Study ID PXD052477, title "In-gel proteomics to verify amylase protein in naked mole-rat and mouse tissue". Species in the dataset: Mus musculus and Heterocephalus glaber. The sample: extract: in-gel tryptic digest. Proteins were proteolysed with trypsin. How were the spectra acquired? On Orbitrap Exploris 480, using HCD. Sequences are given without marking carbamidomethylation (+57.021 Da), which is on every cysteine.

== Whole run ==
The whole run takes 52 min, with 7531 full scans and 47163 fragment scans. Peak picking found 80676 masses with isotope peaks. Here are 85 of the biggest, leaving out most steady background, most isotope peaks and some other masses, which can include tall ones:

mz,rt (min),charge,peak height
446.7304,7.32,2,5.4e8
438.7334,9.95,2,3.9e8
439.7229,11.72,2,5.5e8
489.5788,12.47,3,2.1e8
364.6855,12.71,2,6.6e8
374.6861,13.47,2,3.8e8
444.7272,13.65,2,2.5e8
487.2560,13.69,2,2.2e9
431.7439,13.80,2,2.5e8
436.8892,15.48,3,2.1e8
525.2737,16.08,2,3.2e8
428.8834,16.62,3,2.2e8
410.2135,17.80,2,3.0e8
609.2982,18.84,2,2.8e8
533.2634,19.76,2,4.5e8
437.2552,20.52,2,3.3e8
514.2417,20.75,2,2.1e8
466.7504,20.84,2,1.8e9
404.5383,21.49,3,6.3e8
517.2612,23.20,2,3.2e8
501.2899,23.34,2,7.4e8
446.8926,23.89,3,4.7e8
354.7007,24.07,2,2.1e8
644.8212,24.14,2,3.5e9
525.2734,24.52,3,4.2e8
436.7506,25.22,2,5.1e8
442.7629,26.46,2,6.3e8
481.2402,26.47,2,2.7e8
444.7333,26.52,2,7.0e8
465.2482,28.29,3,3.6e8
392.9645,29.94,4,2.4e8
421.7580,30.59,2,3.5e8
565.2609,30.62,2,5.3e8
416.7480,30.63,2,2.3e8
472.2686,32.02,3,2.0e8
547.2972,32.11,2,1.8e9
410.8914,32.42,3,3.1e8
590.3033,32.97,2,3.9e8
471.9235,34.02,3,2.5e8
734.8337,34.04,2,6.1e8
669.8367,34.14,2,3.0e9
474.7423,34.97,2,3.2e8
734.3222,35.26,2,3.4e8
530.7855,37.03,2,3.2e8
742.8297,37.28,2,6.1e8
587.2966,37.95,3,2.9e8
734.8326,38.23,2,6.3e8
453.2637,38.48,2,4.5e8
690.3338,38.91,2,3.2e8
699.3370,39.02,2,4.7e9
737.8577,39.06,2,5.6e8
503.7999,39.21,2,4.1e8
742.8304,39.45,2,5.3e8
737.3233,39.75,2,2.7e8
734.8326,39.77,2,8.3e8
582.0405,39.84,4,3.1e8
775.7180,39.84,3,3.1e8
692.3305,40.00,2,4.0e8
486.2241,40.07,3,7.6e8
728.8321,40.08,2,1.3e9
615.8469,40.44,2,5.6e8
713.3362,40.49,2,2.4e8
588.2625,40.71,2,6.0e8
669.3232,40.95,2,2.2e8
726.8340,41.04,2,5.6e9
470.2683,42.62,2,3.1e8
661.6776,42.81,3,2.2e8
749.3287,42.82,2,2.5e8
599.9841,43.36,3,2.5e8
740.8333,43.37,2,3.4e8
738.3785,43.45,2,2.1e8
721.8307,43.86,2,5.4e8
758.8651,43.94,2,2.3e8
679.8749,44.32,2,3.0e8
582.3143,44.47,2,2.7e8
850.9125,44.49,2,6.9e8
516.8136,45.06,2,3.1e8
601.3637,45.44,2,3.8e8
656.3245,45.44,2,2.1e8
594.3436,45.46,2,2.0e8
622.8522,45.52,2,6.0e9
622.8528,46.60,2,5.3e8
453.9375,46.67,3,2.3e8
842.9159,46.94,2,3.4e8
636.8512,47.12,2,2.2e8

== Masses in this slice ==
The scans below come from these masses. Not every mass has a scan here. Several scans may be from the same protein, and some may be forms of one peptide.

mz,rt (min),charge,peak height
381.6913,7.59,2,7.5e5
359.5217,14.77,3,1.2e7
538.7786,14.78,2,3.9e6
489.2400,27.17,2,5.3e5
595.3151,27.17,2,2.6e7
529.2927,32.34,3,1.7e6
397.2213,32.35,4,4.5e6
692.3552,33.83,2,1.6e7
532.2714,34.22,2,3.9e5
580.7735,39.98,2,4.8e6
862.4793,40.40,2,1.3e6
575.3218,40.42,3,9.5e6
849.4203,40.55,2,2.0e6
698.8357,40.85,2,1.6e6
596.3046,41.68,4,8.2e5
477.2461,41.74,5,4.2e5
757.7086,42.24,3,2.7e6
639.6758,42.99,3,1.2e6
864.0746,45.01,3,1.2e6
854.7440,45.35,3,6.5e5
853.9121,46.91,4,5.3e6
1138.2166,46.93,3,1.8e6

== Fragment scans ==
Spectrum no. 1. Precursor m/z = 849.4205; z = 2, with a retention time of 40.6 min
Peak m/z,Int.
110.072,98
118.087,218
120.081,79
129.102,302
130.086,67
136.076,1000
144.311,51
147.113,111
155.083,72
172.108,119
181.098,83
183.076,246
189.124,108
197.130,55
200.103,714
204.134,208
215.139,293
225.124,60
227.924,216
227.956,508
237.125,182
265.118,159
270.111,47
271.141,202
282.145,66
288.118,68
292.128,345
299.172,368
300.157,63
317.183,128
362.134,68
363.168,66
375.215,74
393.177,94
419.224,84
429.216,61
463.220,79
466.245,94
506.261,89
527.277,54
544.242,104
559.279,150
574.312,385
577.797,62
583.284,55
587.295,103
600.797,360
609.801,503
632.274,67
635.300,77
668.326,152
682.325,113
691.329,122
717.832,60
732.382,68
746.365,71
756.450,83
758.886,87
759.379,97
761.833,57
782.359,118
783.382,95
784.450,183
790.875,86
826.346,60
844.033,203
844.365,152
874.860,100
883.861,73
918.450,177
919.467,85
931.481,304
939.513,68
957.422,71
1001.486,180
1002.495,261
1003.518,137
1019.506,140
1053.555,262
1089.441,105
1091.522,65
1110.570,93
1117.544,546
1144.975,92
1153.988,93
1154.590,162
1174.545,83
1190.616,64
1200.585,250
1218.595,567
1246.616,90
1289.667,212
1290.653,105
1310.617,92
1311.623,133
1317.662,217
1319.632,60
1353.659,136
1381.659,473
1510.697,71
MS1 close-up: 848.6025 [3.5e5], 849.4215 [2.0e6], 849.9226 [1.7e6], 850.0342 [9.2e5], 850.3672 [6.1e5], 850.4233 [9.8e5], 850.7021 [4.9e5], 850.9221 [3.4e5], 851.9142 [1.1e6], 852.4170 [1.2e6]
Peptide: AQAFRPLM(+15.99)ADTYQAV
Confidence in the match: 99%
Explained peaks:
  118.09 y1
  120.08 immonium F
  136.08 immonium Y
  172.11 a2
  183.08 b2-NH3
  189.12 y2
  200.10 b2
  237.13 internal-TY-CO
  265.12 internal-TY
  270.11 internal-ADT-H2O
  271.14 b3
  288.12 internal-ADT
  292.13 internal-YQ
  299.17 y3-H2O
  300.16 y3-NH3
  317.18 y3
  363.17 internal-YQA
  375.22 internal-AFR
  393.18 internal-TYQ
  429.22 internal-PLM(+15.99)A
  463.22 y4-NH3
  466.25 b8++
  544.24 internal-PLM(+15.99)AD
  559.28 b10++
  574.31 b5
  600.80 b11-H2O++
  609.80 b11++
  682.33 b12-H2O++
  691.33 b12++
  746.37 b13-H2O++
  756.45 a7
  782.36 b14-NH3++
  784.45 b7
  790.88 b14++
  931.48 b8
  1053.56 b10-CH4SO
  1117.54 b10
  1154.59 b11-CH4SO
  1200.59 b11-H2O
  1218.60 b11
  1317.66 b12-CH4SO
  1353.66 a12
  1381.66 b12

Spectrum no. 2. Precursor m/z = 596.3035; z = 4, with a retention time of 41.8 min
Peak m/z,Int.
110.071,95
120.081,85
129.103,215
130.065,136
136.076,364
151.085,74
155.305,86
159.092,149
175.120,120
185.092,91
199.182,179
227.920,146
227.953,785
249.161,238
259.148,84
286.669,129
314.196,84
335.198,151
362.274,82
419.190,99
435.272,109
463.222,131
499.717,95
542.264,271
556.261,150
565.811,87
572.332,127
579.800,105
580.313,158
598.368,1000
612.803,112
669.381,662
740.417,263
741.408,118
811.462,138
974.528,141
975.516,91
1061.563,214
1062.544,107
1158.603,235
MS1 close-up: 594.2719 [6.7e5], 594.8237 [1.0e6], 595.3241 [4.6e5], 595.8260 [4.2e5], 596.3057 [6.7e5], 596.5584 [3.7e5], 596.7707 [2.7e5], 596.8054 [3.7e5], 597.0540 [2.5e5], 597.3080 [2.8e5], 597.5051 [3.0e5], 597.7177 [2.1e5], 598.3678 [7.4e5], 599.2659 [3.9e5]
Peptide: LYQHVHM(+15.99)WLPSYAAPHFIR
Confidence in the match: 99%
Explained peaks:
  110.07 immonium H
  120.08 immonium F
  136.08 immonium Y
  159.09 immonium W
  175.12 y1
  185.09 internal-PS
  249.16 a2
  259.15 b2-H2O
  286.67 y4++
  335.20 y5++
  419.19 internal-PSYA
  435.27 y3
  463.22 b7++
  542.26 b4
  556.26 b8++
  572.33 y4
  579.80 y10++
  612.80 b9++
  669.38 y5
  740.42 y6
  811.46 y7
  974.53 y8
  1061.56 y9
  1158.60 y10

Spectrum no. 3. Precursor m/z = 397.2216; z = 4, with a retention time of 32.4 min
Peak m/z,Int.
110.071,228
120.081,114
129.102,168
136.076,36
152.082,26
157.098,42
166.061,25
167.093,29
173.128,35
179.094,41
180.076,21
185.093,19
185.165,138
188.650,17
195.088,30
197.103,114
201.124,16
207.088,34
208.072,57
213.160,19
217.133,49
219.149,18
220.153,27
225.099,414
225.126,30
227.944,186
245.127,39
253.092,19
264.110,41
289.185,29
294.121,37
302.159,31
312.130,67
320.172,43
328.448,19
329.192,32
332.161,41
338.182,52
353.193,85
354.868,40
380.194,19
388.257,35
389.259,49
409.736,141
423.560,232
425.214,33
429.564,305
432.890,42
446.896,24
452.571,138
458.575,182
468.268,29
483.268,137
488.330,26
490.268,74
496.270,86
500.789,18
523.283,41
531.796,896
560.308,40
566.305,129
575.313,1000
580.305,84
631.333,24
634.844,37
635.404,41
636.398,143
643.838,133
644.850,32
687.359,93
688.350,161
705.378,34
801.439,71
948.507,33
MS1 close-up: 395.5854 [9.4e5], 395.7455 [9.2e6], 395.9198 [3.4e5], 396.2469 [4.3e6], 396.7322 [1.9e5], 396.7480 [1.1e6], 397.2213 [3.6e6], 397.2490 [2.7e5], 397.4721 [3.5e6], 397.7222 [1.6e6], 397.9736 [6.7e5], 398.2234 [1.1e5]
Peptide: VLSHSPFIGYRGPR
Confidence in the match: 99%
Explained peaks:
  110.07 immonium H
  120.08 immonium F
  136.08 immonium Y
  157.10 internal-SP-CO
  173.13 internal-LS-CO
  185.09 internal-SP
  185.17 a2
  197.10 internal-SH-CO
  201.12 internal-LS
  207.09 internal-SH-H2O
  213.16 b2
  217.13 internal-PF-CO
  225.10 internal-SH
  245.13 internal-PF
  294.12 internal-SHS-H2O
  312.13 internal-SHS
  320.17 internal-YR
  329.19 y3
  332.16 internal-SPF
  338.18 internal-LSH
  353.19 y6++
  354.87 y9+++
  409.74 y7++
  425.21 internal-LSHS
  429.56 y11+++
  458.58 y12+++
  468.27 y4-NH3
  483.27 y8++
  496.27 y13+++
  523.28 y9-NH3++
  531.80 y9++
  566.31 y10-H2O++
  575.31 y10++
  631.33 y5-NH3
  634.84 y11-H2O++
  643.84 y11++
  687.36 y12++
  688.35 y6-NH3
  705.38 y6
  801.44 y7-NH3
  948.51 y8-NH3

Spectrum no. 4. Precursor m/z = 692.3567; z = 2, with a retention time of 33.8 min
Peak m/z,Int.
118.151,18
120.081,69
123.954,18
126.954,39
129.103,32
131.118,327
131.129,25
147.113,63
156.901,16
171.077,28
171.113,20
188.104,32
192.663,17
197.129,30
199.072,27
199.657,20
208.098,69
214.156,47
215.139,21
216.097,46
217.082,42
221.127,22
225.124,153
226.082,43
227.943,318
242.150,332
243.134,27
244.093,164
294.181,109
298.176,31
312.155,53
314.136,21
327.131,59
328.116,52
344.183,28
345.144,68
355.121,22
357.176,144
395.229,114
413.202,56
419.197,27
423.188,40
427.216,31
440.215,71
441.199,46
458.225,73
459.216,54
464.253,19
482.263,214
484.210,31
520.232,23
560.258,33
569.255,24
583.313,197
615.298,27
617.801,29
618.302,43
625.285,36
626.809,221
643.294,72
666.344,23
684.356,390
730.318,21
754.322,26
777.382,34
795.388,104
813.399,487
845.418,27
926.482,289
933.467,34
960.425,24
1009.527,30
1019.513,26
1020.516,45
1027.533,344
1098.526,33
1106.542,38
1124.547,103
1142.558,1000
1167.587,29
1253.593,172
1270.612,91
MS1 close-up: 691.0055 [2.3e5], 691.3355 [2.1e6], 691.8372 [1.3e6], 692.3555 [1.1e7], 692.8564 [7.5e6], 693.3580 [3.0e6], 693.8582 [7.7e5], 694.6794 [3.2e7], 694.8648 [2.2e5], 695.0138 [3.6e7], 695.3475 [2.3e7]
Peptide: IQDTLETTSTFK
Confidence in the match: 99%
Explained peaks:
  120.08 immonium F
  129.10 y1-H2O
  147.11 y1
  197.13 internal-TL-H2O
  199.07 internal-DT-H2O
  214.16 a2
  215.14 internal-TL
  216.10 internal-QD-CO
  217.08 internal-DT
  225.12 b2-NH3
  242.15 b2
  243.13 internal-LE
  244.09 internal-QD
  294.18 y2
  344.18 internal-TLE
  357.18 b3
  395.23 y3
  440.22 b4-H2O
  441.20 b4-NH3
  458.23 b4
  464.25 y4-H2O
  482.26 y4
  583.31 y5
  626.81 y11-H2O++
  666.34 y6-H2O
  684.36 y6
  795.39 y7-H2O
  813.40 y7
  926.48 y8
  1009.53 y9-H2O
  1027.53 y9
  1124.55 y10-H2O
  1142.56 y10
  1253.59 y11-NH3
  1270.61 y11

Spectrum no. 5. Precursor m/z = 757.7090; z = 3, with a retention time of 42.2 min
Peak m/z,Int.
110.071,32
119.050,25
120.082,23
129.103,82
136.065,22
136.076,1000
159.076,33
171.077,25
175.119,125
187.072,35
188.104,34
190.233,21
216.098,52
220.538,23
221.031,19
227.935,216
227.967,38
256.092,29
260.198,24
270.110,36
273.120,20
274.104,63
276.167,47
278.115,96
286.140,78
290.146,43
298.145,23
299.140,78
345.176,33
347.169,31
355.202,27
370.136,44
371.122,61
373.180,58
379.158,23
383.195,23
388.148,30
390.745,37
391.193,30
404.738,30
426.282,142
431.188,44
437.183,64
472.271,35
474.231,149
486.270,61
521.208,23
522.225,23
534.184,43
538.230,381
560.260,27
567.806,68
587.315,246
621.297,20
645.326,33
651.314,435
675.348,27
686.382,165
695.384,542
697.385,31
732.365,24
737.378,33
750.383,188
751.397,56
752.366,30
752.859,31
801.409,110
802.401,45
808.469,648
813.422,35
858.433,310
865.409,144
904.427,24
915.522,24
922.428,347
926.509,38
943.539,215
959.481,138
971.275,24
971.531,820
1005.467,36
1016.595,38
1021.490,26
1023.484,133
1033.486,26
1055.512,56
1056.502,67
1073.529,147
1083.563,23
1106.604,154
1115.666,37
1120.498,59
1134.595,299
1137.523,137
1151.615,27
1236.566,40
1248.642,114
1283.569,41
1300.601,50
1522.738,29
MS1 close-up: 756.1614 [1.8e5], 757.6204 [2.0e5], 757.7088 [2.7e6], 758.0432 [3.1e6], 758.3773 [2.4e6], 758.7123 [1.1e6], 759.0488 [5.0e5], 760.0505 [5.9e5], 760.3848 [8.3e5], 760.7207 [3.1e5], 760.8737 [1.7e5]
Peptide: GVLRPGDIYYNTGDVLTM(+15.99)DR
Confidence in the match: 99%
Explained peaks:
  129.10 a2
  136.08 immonium Y
  159.08 internal-TG
  175.12 y1
  188.10 internal-NT-CO
  216.10 internal-NT
  256.09 internal-TGD-H2O
  270.11 internal-PGD
  273.12 y2-NH3
  274.10 internal-TGD
  278.12 internal-YN
  286.14 internal-GDI
  290.15 y2
  383.20 internal-PGDI
  388.15 internal-NTGD
  404.74 b8++
  426.28 b4
  437.18 y3
  474.23 y4-CH4SO
  486.27 b9++
  521.21 y4-NH3
  538.23 y4
  560.26 y10-H2O++
  567.81 b10++
  587.32 y5-CH4SO
  651.31 y5
  675.35 b12++
  686.38 y6-CH4SO
  695.38 b7
  732.37 y6-H2O
  750.38 y6
  752.37 b14-H2O++
  752.86 b14-NH3++
  801.41 y7-CH4SO
  808.47 b8
  858.43 y8-CH4SO
  865.41 y7
  904.43 y8-H2O
  922.43 y8
  943.54 a9
  959.48 y9-CH4SO
  971.53 b9
  1005.47 y9-H2O
  1023.48 y9
  1073.53 y10-CH4SO
  1106.60 a10
  1120.50 y10-NH3
  1134.60 b10
  1137.52 y10
  1248.64 b11
  1283.57 y11-NH3

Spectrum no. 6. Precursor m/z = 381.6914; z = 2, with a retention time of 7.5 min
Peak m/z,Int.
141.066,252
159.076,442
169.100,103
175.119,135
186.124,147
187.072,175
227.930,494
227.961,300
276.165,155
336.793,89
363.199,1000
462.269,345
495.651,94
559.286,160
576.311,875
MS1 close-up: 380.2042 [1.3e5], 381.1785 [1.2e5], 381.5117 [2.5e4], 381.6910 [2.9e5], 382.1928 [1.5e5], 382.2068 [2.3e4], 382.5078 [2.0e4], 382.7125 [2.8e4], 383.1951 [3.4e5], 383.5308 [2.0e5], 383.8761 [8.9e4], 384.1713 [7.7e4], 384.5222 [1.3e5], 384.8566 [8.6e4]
Peptide: GENVSTR
Confidence in the match: 99%
Explained peaks:
  159.08 a2
  175.12 y1
  187.07 b2
  276.17 y2
  363.20 y3
  462.27 y4
  559.29 y5-NH3
  576.31 y5

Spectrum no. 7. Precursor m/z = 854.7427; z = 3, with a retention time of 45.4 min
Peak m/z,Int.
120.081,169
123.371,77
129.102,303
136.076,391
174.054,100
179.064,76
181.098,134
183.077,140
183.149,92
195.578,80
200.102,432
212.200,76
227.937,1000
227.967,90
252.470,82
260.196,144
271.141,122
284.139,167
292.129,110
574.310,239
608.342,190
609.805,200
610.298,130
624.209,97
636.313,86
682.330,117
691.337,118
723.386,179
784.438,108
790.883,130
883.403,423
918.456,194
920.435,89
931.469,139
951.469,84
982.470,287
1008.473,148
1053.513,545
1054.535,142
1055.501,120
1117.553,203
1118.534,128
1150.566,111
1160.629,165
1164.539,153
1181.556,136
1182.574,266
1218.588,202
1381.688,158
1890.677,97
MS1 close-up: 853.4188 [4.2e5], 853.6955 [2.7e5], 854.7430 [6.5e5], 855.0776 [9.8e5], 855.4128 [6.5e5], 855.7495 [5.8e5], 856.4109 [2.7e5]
Against scan 1, the neutral mass is about 864.38 Da heavier. The peaks in common include scan 1's b5, b7, b8, b10, b11, b11++, b12++ and b14++. Shifted by that mass: scan 1's y1 to 982.47 (y8 here), y2 to 1053.51 (y9 here), y3 to 1181.56 (y10 here).
Peptide: AQAFRPLM(+15.99)ADTYQAVCDGTW(+3.99)KL
Confidence in the match: 85%
Explained peaks:
  120.08 immonium F
  136.08 immonium Y
  183.08 b2-NH3
  200.10 b2
  260.20 y2
  271.14 b3
  292.13 internal-YQ
  574.31 b5
  608.34 y5
  609.81 b11++
  682.33 b12-H2O++
  691.34 b12++
  784.44 b7
  790.88 b14++
  883.40 y7
  920.44 b16++
  931.47 b8
  982.47 y8
  1053.51 y9
  1117.55 b10
  1164.54 y10-NH3
  1181.56 y10
  1218.59 b11

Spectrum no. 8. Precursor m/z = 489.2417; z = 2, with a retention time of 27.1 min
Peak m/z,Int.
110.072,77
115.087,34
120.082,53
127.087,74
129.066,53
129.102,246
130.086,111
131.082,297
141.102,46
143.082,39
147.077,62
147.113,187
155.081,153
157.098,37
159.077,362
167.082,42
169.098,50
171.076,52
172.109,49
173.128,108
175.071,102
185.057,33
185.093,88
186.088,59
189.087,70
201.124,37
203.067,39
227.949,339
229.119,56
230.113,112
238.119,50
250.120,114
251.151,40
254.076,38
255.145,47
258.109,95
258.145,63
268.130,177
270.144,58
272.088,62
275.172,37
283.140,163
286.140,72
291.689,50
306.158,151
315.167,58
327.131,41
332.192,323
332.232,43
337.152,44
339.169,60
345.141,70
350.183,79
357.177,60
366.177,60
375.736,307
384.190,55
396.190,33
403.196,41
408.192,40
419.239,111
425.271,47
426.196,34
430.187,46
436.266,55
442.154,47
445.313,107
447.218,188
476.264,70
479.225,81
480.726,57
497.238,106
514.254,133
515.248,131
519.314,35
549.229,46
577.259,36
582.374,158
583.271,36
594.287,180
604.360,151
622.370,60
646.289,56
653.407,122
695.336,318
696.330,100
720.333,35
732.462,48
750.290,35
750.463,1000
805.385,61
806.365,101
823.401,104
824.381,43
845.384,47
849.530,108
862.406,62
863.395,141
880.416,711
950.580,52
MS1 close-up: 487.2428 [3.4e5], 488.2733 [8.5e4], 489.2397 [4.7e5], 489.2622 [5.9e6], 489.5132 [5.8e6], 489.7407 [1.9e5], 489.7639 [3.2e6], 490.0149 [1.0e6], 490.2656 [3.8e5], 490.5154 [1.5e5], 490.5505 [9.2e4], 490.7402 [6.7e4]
Peptide: PGQTFDGQK
Confidence in the match: 90%
Explained peaks:
  120.08 immonium F
  127.09 a2
  129.10 y1-H2O
  130.09 y1-NH3
  147.11 y1
  155.08 b2
  255.15 a3
  258.15 y2-NH3
  275.17 y2
  283.14 b3
  315.17 y3-NH3
  332.19 y3
  339.17 y6-H2O++
  366.18 b4-H2O
  384.19 b4
  403.20 y7-H2O++
  430.19 y4-NH3
  447.22 y4
  480.73 precursor-NH3++
  577.26 y5-NH3
  594.29 y5
  646.29 b6
  695.34 y6
  805.39 y7-H2O
  806.37 y7-NH3
  823.40 y7
  862.41 y8-H2O
  863.40 y8-NH3
  880.42 y8

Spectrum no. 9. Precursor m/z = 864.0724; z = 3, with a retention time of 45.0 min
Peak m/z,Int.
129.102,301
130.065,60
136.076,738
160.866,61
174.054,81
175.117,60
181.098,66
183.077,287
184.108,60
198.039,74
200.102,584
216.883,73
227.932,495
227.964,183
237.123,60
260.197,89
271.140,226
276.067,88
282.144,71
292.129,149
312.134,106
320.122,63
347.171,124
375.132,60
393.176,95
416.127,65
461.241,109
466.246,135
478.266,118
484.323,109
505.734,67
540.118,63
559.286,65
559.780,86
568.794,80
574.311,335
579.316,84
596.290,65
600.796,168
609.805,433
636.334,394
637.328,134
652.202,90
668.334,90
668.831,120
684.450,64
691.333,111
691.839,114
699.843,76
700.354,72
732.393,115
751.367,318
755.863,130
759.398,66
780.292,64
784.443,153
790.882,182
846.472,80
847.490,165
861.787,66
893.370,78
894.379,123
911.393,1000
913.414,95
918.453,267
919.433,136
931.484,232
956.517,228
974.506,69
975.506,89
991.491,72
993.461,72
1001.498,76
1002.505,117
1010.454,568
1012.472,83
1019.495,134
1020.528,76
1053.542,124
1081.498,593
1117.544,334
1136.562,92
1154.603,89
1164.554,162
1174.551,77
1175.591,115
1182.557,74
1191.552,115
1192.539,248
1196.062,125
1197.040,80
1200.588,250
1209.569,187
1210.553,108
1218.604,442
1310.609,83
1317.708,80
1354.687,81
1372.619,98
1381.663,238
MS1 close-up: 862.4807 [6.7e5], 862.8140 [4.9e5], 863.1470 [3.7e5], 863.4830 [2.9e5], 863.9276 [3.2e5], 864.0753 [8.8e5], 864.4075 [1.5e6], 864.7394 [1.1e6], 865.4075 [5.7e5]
Against scan 7, the neutral mass is about 27.99 Da heavier. The peaks in common include scan 7's b7, b8, b10, b11, b11++, b12++, b14++ and y2. Moved by the same mass: scan 7's y5 to 636.33, y7 to 911.39, y8 to 1010.45, y9 to 1081.50, y10 to 1209.57.
Peptide: AQAFRPLM(+15.99)ADTYQAVCDGTW(+31.99)KL
Confidence in the match: 90%
Explained peaks:
  136.08 immonium Y
  183.08 b2-NH3
  200.10 b2
  260.20 y2
  271.14 b3
  276.07 internal-CD
  292.13 internal-YQ
  320.12 internal-TW(+31.99)
  347.17 internal-W(+31.99)K
  375.13 internal-VCD
  393.18 internal-TYQ
  461.24 y3-NH3
  466.25 b8++
  478.27 y3
  505.73 y8++
  559.29 b10++
  574.31 b5
  579.32 y4
  600.80 b11-H2O++
  609.81 b11++
  636.33 y5
  691.33 b12++
  691.84 b12++ iso1
  751.37 y6
  784.44 b7
  790.88 b14++
  893.37 y7-H2O
  894.38 y7-NH3
  911.39 y7
  931.48 b8
  1010.45 y8
  1053.54 b10-CH4SO
  1081.50 y9
  1117.54 b10
  1154.60 b11-CH4SO
  1191.55 y10-H2O
  1192.54 y10-NH3
  1196.06 y20++
  1200.59 b11-H2O
  1209.57 y10
  1218.60 b11
  1372.62 y11
  1381.66 b12

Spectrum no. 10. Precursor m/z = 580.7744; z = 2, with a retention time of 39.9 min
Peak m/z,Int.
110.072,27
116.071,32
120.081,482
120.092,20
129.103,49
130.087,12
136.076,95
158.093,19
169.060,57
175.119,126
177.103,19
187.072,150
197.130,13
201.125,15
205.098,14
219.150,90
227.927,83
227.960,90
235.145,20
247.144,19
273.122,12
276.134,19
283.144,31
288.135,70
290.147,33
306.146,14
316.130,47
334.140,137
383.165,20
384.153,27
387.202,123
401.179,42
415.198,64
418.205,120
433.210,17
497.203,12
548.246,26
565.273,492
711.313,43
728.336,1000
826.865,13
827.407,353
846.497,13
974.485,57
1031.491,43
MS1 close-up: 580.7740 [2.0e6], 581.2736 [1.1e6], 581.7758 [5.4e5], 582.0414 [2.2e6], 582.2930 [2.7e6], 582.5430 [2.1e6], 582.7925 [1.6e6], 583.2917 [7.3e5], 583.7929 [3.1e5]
Peptide: EGFVYFQDR
Confidence in the match: 99%
Explained peaks:
  120.08 immonium F
  136.08 immonium Y
  158.09 y1-NH3
  169.06 b2-H2O
  175.12 y1
  177.10 internal-GF-CO
  187.07 b2
  205.10 internal-GF
  219.15 internal-FV-CO
  247.14 internal-FV
  273.12 y2-NH3
  276.13 internal-FQ
  283.14 y4++
  290.15 y2
  306.15 a3
  316.13 b3-H2O
  334.14 b3
  401.18 y3-NH3
  415.20 b4-H2O
  418.21 y3
  433.21 b4
  548.25 y4-NH3
  565.27 y4
  711.31 y5-NH3
  728.34 y5
  827.41 y6
  1031.49 y8

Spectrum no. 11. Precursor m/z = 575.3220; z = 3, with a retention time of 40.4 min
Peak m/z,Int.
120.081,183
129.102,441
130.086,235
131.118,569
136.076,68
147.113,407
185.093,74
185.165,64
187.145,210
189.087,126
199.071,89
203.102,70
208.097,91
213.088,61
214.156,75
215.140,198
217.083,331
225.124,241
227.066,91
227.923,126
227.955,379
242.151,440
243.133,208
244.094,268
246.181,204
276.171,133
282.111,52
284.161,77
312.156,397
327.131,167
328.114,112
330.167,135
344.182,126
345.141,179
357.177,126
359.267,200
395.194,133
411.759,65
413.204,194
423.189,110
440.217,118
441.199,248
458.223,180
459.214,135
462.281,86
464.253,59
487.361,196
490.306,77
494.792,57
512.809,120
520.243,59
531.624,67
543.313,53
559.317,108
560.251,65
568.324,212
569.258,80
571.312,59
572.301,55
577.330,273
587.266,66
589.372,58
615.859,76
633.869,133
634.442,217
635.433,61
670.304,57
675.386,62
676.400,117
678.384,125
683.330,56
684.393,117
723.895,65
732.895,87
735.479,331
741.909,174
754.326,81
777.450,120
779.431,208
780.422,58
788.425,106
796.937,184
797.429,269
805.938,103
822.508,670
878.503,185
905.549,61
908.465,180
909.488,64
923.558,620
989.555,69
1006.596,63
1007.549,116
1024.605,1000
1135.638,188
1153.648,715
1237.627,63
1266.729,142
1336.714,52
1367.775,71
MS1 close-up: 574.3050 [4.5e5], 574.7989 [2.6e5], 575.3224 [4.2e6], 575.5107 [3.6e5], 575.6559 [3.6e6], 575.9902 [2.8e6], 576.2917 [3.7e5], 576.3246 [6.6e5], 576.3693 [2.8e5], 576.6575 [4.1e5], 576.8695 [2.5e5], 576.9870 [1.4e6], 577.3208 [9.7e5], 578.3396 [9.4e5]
Compared with scan 4, the neutral mass is about 340.25 Da heavier. The peaks in common include that scan's b2, b3, b4 and y1. Shifted by that mass: scan 4's y3 to 735.48 (y6 here), y4 to 822.51 (y7 here), y5 to 923.56 (y8 here), y6 to 1024.61 (y9 here), y7 to 1153.65 (y10 here).
Peptide: IQDTLETTSTFKLVK
Confidence in the match: 99%
Explained peaks:
  120.08 immonium F
  129.10 y1-H2O
  130.09 y1-NH3
  147.11 y1
  185.09 internal-TT-H2O
  187.15 internal-TL-CO
  189.09 internal-TS
  199.07 internal-DT-H2O
  203.10 internal-TT
  214.16 a2
  215.14 internal-TL
  217.08 internal-DT
  225.12 b2-NH3
  242.15 b2
  243.13 internal-LE
  244.09 internal-QD
  246.18 y2
  276.17 internal-FK
  312.16 internal-DTL-H2O
  327.13 internal-QDT-H2O
  330.17 internal-DTL
  344.18 internal-TLE
  345.14 internal-QDT
  357.18 b3
  359.27 y3
  411.76 y7++
  440.22 b4-H2O
  441.20 b4-NH3
  458.22 b4
  462.28 y8++
  464.25 internal-STFK
  487.36 y4
  490.31 internal-TFKL
  512.81 y9++
  543.31 a5
  568.32 y10-H2O++
  571.31 b5
  577.33 y10++
  633.87 y11++
  675.39 y12-H2O++
  683.33 b6-NH3
  684.39 y12++
  732.90 y13-H2O++
  735.48 y6
  741.91 y13++
  780.42 b14-H2O++
  796.94 y14-H2O++
  797.43 y14-NH3++
  805.94 y14++
  822.51 y7
  905.55 y8-H2O
  923.56 y8
  1006.60 y9-H2O
  1024.61 y9
  1135.64 y10-H2O
  1153.65 y10
  1266.73 y11
  1367.78 y12

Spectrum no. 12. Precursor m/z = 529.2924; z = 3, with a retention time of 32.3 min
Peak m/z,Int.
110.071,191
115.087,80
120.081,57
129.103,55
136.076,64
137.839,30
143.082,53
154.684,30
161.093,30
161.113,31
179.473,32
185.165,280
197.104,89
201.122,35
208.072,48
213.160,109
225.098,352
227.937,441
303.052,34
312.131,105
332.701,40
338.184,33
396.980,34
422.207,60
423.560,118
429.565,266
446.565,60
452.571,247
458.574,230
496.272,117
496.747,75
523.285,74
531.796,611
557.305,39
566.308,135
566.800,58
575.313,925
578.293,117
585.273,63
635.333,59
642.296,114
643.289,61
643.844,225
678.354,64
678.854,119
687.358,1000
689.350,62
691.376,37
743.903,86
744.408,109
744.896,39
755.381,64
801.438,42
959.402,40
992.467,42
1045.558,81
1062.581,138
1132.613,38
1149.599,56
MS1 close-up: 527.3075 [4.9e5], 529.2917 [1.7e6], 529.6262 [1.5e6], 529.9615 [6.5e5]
Same neutral mass as scan 3, at another charge and at about the same time. Recurring here: that scan's b2, y9++, y10++, y11++, y11+++, y12++, y12+++ and y13+++.
Peptide: VLSHSPFIGYRGPR
Confidence in the match: 90%
Explained peaks:
  110.07 immonium H
  120.08 immonium F
  136.08 immonium Y
  185.17 a2
  197.10 internal-SH-CO
  201.12 internal-LS
  213.16 b2
  225.10 internal-SH
  312.13 internal-SHS
  338.18 internal-LSH
  429.57 y11+++
  458.57 y12+++
  496.27 y13+++
  523.29 precursor-H2O+++
  531.80 y9++
  566.31 y10-H2O++
  566.80 y10-NH3++
  575.31 y10++
  635.33 y11-NH3++
  643.84 y11++
  678.35 y12-H2O++
  678.85 y12-NH3++
  687.36 y12++
  743.90 y13++
  744.41 y13++ iso1
  801.44 y7-NH3
  1045.56 y9-NH3
  1062.58 y9

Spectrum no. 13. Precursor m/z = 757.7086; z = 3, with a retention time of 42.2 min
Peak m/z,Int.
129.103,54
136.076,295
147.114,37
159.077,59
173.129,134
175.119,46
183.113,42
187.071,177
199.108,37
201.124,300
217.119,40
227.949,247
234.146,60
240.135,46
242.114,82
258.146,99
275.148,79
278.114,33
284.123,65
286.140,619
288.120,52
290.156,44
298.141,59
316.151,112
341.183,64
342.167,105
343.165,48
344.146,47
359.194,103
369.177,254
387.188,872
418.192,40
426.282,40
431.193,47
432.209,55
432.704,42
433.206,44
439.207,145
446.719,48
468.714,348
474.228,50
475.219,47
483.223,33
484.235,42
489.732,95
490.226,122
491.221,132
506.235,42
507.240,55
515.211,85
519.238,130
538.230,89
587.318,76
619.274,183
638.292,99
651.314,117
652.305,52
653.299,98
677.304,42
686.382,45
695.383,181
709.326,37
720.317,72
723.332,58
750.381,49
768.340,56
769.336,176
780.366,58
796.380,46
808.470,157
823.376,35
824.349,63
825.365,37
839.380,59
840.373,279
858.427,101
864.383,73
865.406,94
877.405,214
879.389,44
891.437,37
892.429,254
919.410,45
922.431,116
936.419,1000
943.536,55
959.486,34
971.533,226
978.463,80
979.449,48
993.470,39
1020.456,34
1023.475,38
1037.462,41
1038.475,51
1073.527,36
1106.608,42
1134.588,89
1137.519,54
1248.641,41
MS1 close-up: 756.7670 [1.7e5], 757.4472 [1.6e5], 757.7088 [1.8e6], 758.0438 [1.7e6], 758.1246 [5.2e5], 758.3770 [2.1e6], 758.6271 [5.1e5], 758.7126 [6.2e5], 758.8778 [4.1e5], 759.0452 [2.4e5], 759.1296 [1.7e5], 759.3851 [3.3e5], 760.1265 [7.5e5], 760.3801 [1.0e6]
Same precursor as scan 5 and at about the same time. Shared peaks include that scan's y1, y4, y5, y6, y7, y8, y9 and y10.
Peptide: GVLRPGDIYYNTGDVLTM(+15.99)DR
Confidence in the match: 99%
Explained peaks:
  129.10 a2
  136.08 immonium Y
  175.12 y1
  426.28 b4
  433.21 y7++
  474.23 y4-CH4SO
  538.23 y4
  587.32 y5-CH4SO
  651.31 y5
  686.38 y6-CH4SO
  695.38 b7
  723.33 y12-H2O++
  750.38 y6
  780.37 y13-NH3++
  808.47 b8
  858.43 b16-H2O++
  865.41 y7
  922.43 y8
  943.54 a9
  971.53 b9
  1023.48 y9
  1073.53 y10-CH4SO
  1134.59 b10
  1137.52 y10
  1248.64 b11

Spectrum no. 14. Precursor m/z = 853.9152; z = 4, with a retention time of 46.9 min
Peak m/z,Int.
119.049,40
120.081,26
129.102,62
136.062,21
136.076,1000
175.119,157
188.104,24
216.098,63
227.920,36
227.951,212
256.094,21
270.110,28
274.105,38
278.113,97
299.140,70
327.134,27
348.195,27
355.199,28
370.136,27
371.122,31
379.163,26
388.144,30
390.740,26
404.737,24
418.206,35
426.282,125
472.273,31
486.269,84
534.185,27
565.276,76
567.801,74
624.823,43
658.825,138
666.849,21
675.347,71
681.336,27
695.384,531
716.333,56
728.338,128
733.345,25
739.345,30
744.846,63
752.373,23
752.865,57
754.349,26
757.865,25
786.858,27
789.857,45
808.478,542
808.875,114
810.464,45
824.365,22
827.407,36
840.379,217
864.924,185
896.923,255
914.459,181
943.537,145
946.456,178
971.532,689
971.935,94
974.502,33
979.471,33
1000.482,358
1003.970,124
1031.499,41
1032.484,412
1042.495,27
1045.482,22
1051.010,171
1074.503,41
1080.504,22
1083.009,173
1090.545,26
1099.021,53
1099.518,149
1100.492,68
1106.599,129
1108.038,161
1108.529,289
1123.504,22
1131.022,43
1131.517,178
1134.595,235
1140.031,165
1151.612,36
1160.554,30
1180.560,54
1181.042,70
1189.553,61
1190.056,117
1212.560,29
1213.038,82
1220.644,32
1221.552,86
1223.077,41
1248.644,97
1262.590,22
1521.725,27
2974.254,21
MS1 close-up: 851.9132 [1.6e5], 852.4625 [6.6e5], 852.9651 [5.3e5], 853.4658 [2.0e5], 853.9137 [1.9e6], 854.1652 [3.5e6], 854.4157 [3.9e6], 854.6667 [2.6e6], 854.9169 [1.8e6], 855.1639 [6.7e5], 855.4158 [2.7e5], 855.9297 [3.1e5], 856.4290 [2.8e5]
Against scan 5, this peptide measures about 1141.53 Da heavier. The peaks in common include scan 5's b8++, b9, b9++, b10, b10++, b11, b12++ and y1.
Peptide: GVLRPGDIYYNTGDVLTM(+15.99)DREGFVYFQDR
Confidence in the match: 99%
Explained peaks:
  120.08 immonium F
  129.10 a2
  136.08 immonium Y
  175.12 y1
  188.10 internal-NT-CO
  216.10 internal-NT
  256.09 internal-TGD-H2O
  270.11 internal-PGD
  274.11 internal-TGD
  278.11 internal-YN
  299.14 internal-YY-CO
  327.13 internal-YY
  348.20 b7++
  379.16 internal-YNT
  388.14 internal-NTGD
  404.74 b8++
  418.21 y3
  426.28 b4
  486.27 b9++
  565.28 y4
  567.80 b10++
  624.82 b11++
  658.83 y10++
  675.35 b12++
  695.38 b7
  716.33 y11++
  728.34 y5
  752.37 b14-H2O++
  752.87 b14-NH3++
  789.86 y12++
  808.48 b8
  827.41 y6
  840.38 y13++
  864.92 y14-CH4SO++
  896.92 y14++
  914.46 y15-CH4SO++
  943.54 a9
  946.46 y15++
  971.53 b9
  1000.48 y17-CH4SO++
  1003.97 y16++
  1031.50 y8
  1032.48 y17++
  1051.01 y18-CH4SO++
  1074.50 y18-NH3++
  1083.01 y18++
  1106.60 a10
  1131.02 y19-H2O++
  1131.52 y19-NH3++
  1134.60 b10
  1140.03 y19++
  1189.55 y20-CH4SO++
  1190.06 y20-CH4SO++ iso1
  1212.56 y20-H2O++
  1213.04 y20-NH3++
  1220.64 a11
  1221.55 y20++
  1248.64 b11
  1521.73 b14

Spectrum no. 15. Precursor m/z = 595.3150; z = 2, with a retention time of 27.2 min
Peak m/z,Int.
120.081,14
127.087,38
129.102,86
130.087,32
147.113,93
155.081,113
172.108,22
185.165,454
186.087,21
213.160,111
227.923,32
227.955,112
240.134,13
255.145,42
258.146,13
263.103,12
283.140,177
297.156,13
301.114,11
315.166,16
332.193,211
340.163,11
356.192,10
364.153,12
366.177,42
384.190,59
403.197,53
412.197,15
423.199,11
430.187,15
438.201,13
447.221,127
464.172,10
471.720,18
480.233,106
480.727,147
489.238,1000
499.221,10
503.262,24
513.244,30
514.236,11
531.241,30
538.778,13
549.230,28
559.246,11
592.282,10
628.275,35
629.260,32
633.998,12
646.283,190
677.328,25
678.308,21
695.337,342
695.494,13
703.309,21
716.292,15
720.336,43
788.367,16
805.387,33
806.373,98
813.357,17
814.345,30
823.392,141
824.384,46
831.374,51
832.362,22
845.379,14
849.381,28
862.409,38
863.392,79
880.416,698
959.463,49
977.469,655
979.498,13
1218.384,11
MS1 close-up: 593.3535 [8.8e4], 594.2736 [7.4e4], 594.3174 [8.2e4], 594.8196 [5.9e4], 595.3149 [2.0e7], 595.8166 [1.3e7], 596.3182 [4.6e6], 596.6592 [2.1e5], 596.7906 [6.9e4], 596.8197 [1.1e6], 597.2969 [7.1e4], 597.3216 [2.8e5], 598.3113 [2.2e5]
Against scan 8, the neutral mass is about 212.15 Da heavier. The two peak together, so the shorter may have broken off the longer in the ion source. The peaks in common include that scan's y1, y3, y4, y6, y7 and y8.
Peptide: LVPGQTFDGQK
Confidence in the match: 99%
Explained peaks:
  120.08 immonium F
  127.09 internal-PG-CO
  129.10 y1-H2O
  130.09 y1-NH3
  147.11 y1
  155.08 internal-PG
  185.17 a2
  186.09 internal-GQ
  213.16 b2
  258.15 y2-NH3
  263.10 internal-FD
  283.14 internal-PGQ
  301.11 internal-DGQ
  315.17 y3-NH3
  332.19 y3
  364.15 internal-TFD
  384.19 internal-PGQT
  403.20 y7-H2O++
  412.20 y7++
  447.22 y4
  480.23 y9-H2O++
  480.73 y9-NH3++
  489.24 y9++
  538.78 y10++
  646.28 internal-PGQTFD
  677.33 y6-H2O
  678.31 y6-NH3
  695.34 y6
  805.39 y7-H2O
  806.37 y7-NH3
  823.39 y7
  862.41 y8-H2O
  863.39 y8-NH3
  880.42 y8
  959.46 y9-H2O
  977.47 y9

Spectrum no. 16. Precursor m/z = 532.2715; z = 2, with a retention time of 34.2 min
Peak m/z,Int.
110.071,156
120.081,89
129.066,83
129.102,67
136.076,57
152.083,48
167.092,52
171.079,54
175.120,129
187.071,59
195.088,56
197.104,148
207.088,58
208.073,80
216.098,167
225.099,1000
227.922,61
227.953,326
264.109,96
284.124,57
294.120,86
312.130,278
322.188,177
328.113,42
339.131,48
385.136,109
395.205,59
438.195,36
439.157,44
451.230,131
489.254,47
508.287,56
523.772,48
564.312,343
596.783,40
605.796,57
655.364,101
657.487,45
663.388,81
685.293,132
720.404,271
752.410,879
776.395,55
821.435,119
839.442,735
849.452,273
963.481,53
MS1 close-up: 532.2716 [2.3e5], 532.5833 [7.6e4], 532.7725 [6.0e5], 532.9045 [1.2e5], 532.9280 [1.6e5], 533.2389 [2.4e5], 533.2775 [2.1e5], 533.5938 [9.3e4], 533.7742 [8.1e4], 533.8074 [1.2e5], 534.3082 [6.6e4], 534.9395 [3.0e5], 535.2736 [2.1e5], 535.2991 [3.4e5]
Peptide: SHSPFIGYR
Confidence in the match: 99%
Explained peaks:
  110.07 immonium H
  120.08 immonium F
  136.08 immonium Y
  175.12 y1
  197.10 a2
  207.09 b2-H2O
  225.10 b2
  294.12 b3-H2O
  312.13 b3
  395.21 y3
  508.29 y4
  655.36 y5
  752.41 y6
  821.44 y7-H2O
  839.44 y7

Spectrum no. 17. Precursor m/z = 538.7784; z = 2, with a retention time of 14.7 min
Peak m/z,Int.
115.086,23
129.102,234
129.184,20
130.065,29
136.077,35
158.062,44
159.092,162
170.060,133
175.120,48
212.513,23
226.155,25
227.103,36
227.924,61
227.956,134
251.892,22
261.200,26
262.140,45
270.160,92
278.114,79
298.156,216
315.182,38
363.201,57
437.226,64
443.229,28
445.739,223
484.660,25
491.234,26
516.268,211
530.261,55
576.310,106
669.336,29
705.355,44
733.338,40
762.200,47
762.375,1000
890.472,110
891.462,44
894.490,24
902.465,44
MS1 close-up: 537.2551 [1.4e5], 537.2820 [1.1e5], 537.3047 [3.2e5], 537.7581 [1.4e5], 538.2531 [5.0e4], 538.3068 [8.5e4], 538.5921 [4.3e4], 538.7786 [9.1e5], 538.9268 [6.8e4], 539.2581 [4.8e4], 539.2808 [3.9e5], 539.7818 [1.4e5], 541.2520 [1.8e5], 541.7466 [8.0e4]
Relative to scan 6, this peptide measures about 314.17 Da heavier. The peaks in common include scan 6's y1, y3 and y5.
Peptide: WKGENVSTR
Confidence in the match: 99%
Explained peaks:
  159.09 immonium W
  175.12 y1
  298.16 b2-NH3
  315.18 b2
  363.20 y3
  437.23 y8-NH3++
  445.74 y8++
  530.26 precursor-NH3++
  576.31 y5
  705.36 y6
  762.38 y7
  890.47 y8

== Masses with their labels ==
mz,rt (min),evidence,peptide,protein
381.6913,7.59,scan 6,GENVSTR,Slc27a5
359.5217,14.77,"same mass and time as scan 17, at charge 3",WKGENVSTR,Slc27a5
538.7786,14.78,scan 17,WKGENVSTR,Slc27a5
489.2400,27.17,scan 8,PGQTFDGQK,Slc27a5
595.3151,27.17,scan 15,LVPGQTFDGQK,Slc27a5
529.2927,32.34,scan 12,VLSHSPFIGYRGPR,Slc27a5
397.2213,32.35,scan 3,VLSHSPFIGYRGPR,Slc27a5
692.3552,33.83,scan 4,IQDTLETTSTFK,Slc27a5
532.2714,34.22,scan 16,SHSPFIGYR,Slc27a5
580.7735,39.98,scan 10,EGFVYFQDR,Slc27a5
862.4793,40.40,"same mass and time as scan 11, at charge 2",IQDTLETTSTFKLVK,Slc27a5
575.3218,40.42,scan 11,IQDTLETTSTFKLVK,Slc27a5
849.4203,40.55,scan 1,AQAFRPLM(+15.99)ADTYQAV,Slc27a5
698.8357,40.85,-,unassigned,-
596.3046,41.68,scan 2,LYQHVHM(+15.99)WLPSYAAPHFIR,Slc27a5
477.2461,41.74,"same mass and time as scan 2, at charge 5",LYQHVHM(+15.99)WLPSYAAPHFIR,Slc27a5
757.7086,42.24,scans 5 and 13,GVLRPGDIYYNTGDVLTM(+15.99)DR,Slc27a5
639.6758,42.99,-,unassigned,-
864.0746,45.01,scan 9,AQAFRPLM(+15.99)ADTYQAVCDGTW(+31.99)KL,Slc27a5
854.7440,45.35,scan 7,AQAFRPLM(+15.99)ADTYQAVCDGTW(+3.99)KL,Slc27a5
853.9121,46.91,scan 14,GVLRPGDIYYNTGDVLTM(+15.99)DREGFVYFQDR,Slc27a5
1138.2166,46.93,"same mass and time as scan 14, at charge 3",GVLRPGDIYYNTGDVLTM(+15.99)DREGFVYFQDR,Slc27a5

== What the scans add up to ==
- Scans 1, 2, 3, 4, 5, 6, 7, 8, 9, 10, 11, 12, 13, 14, 15, 16 and 17: 14 peptides of long-chain-fatty-acid--CoA ligase (Slc27a5, G5B3G7, Heterocephalus glaber). These scans cover residues 499-512, 522-550, 557-565, 601-645 and 669-690 of its 690 residues.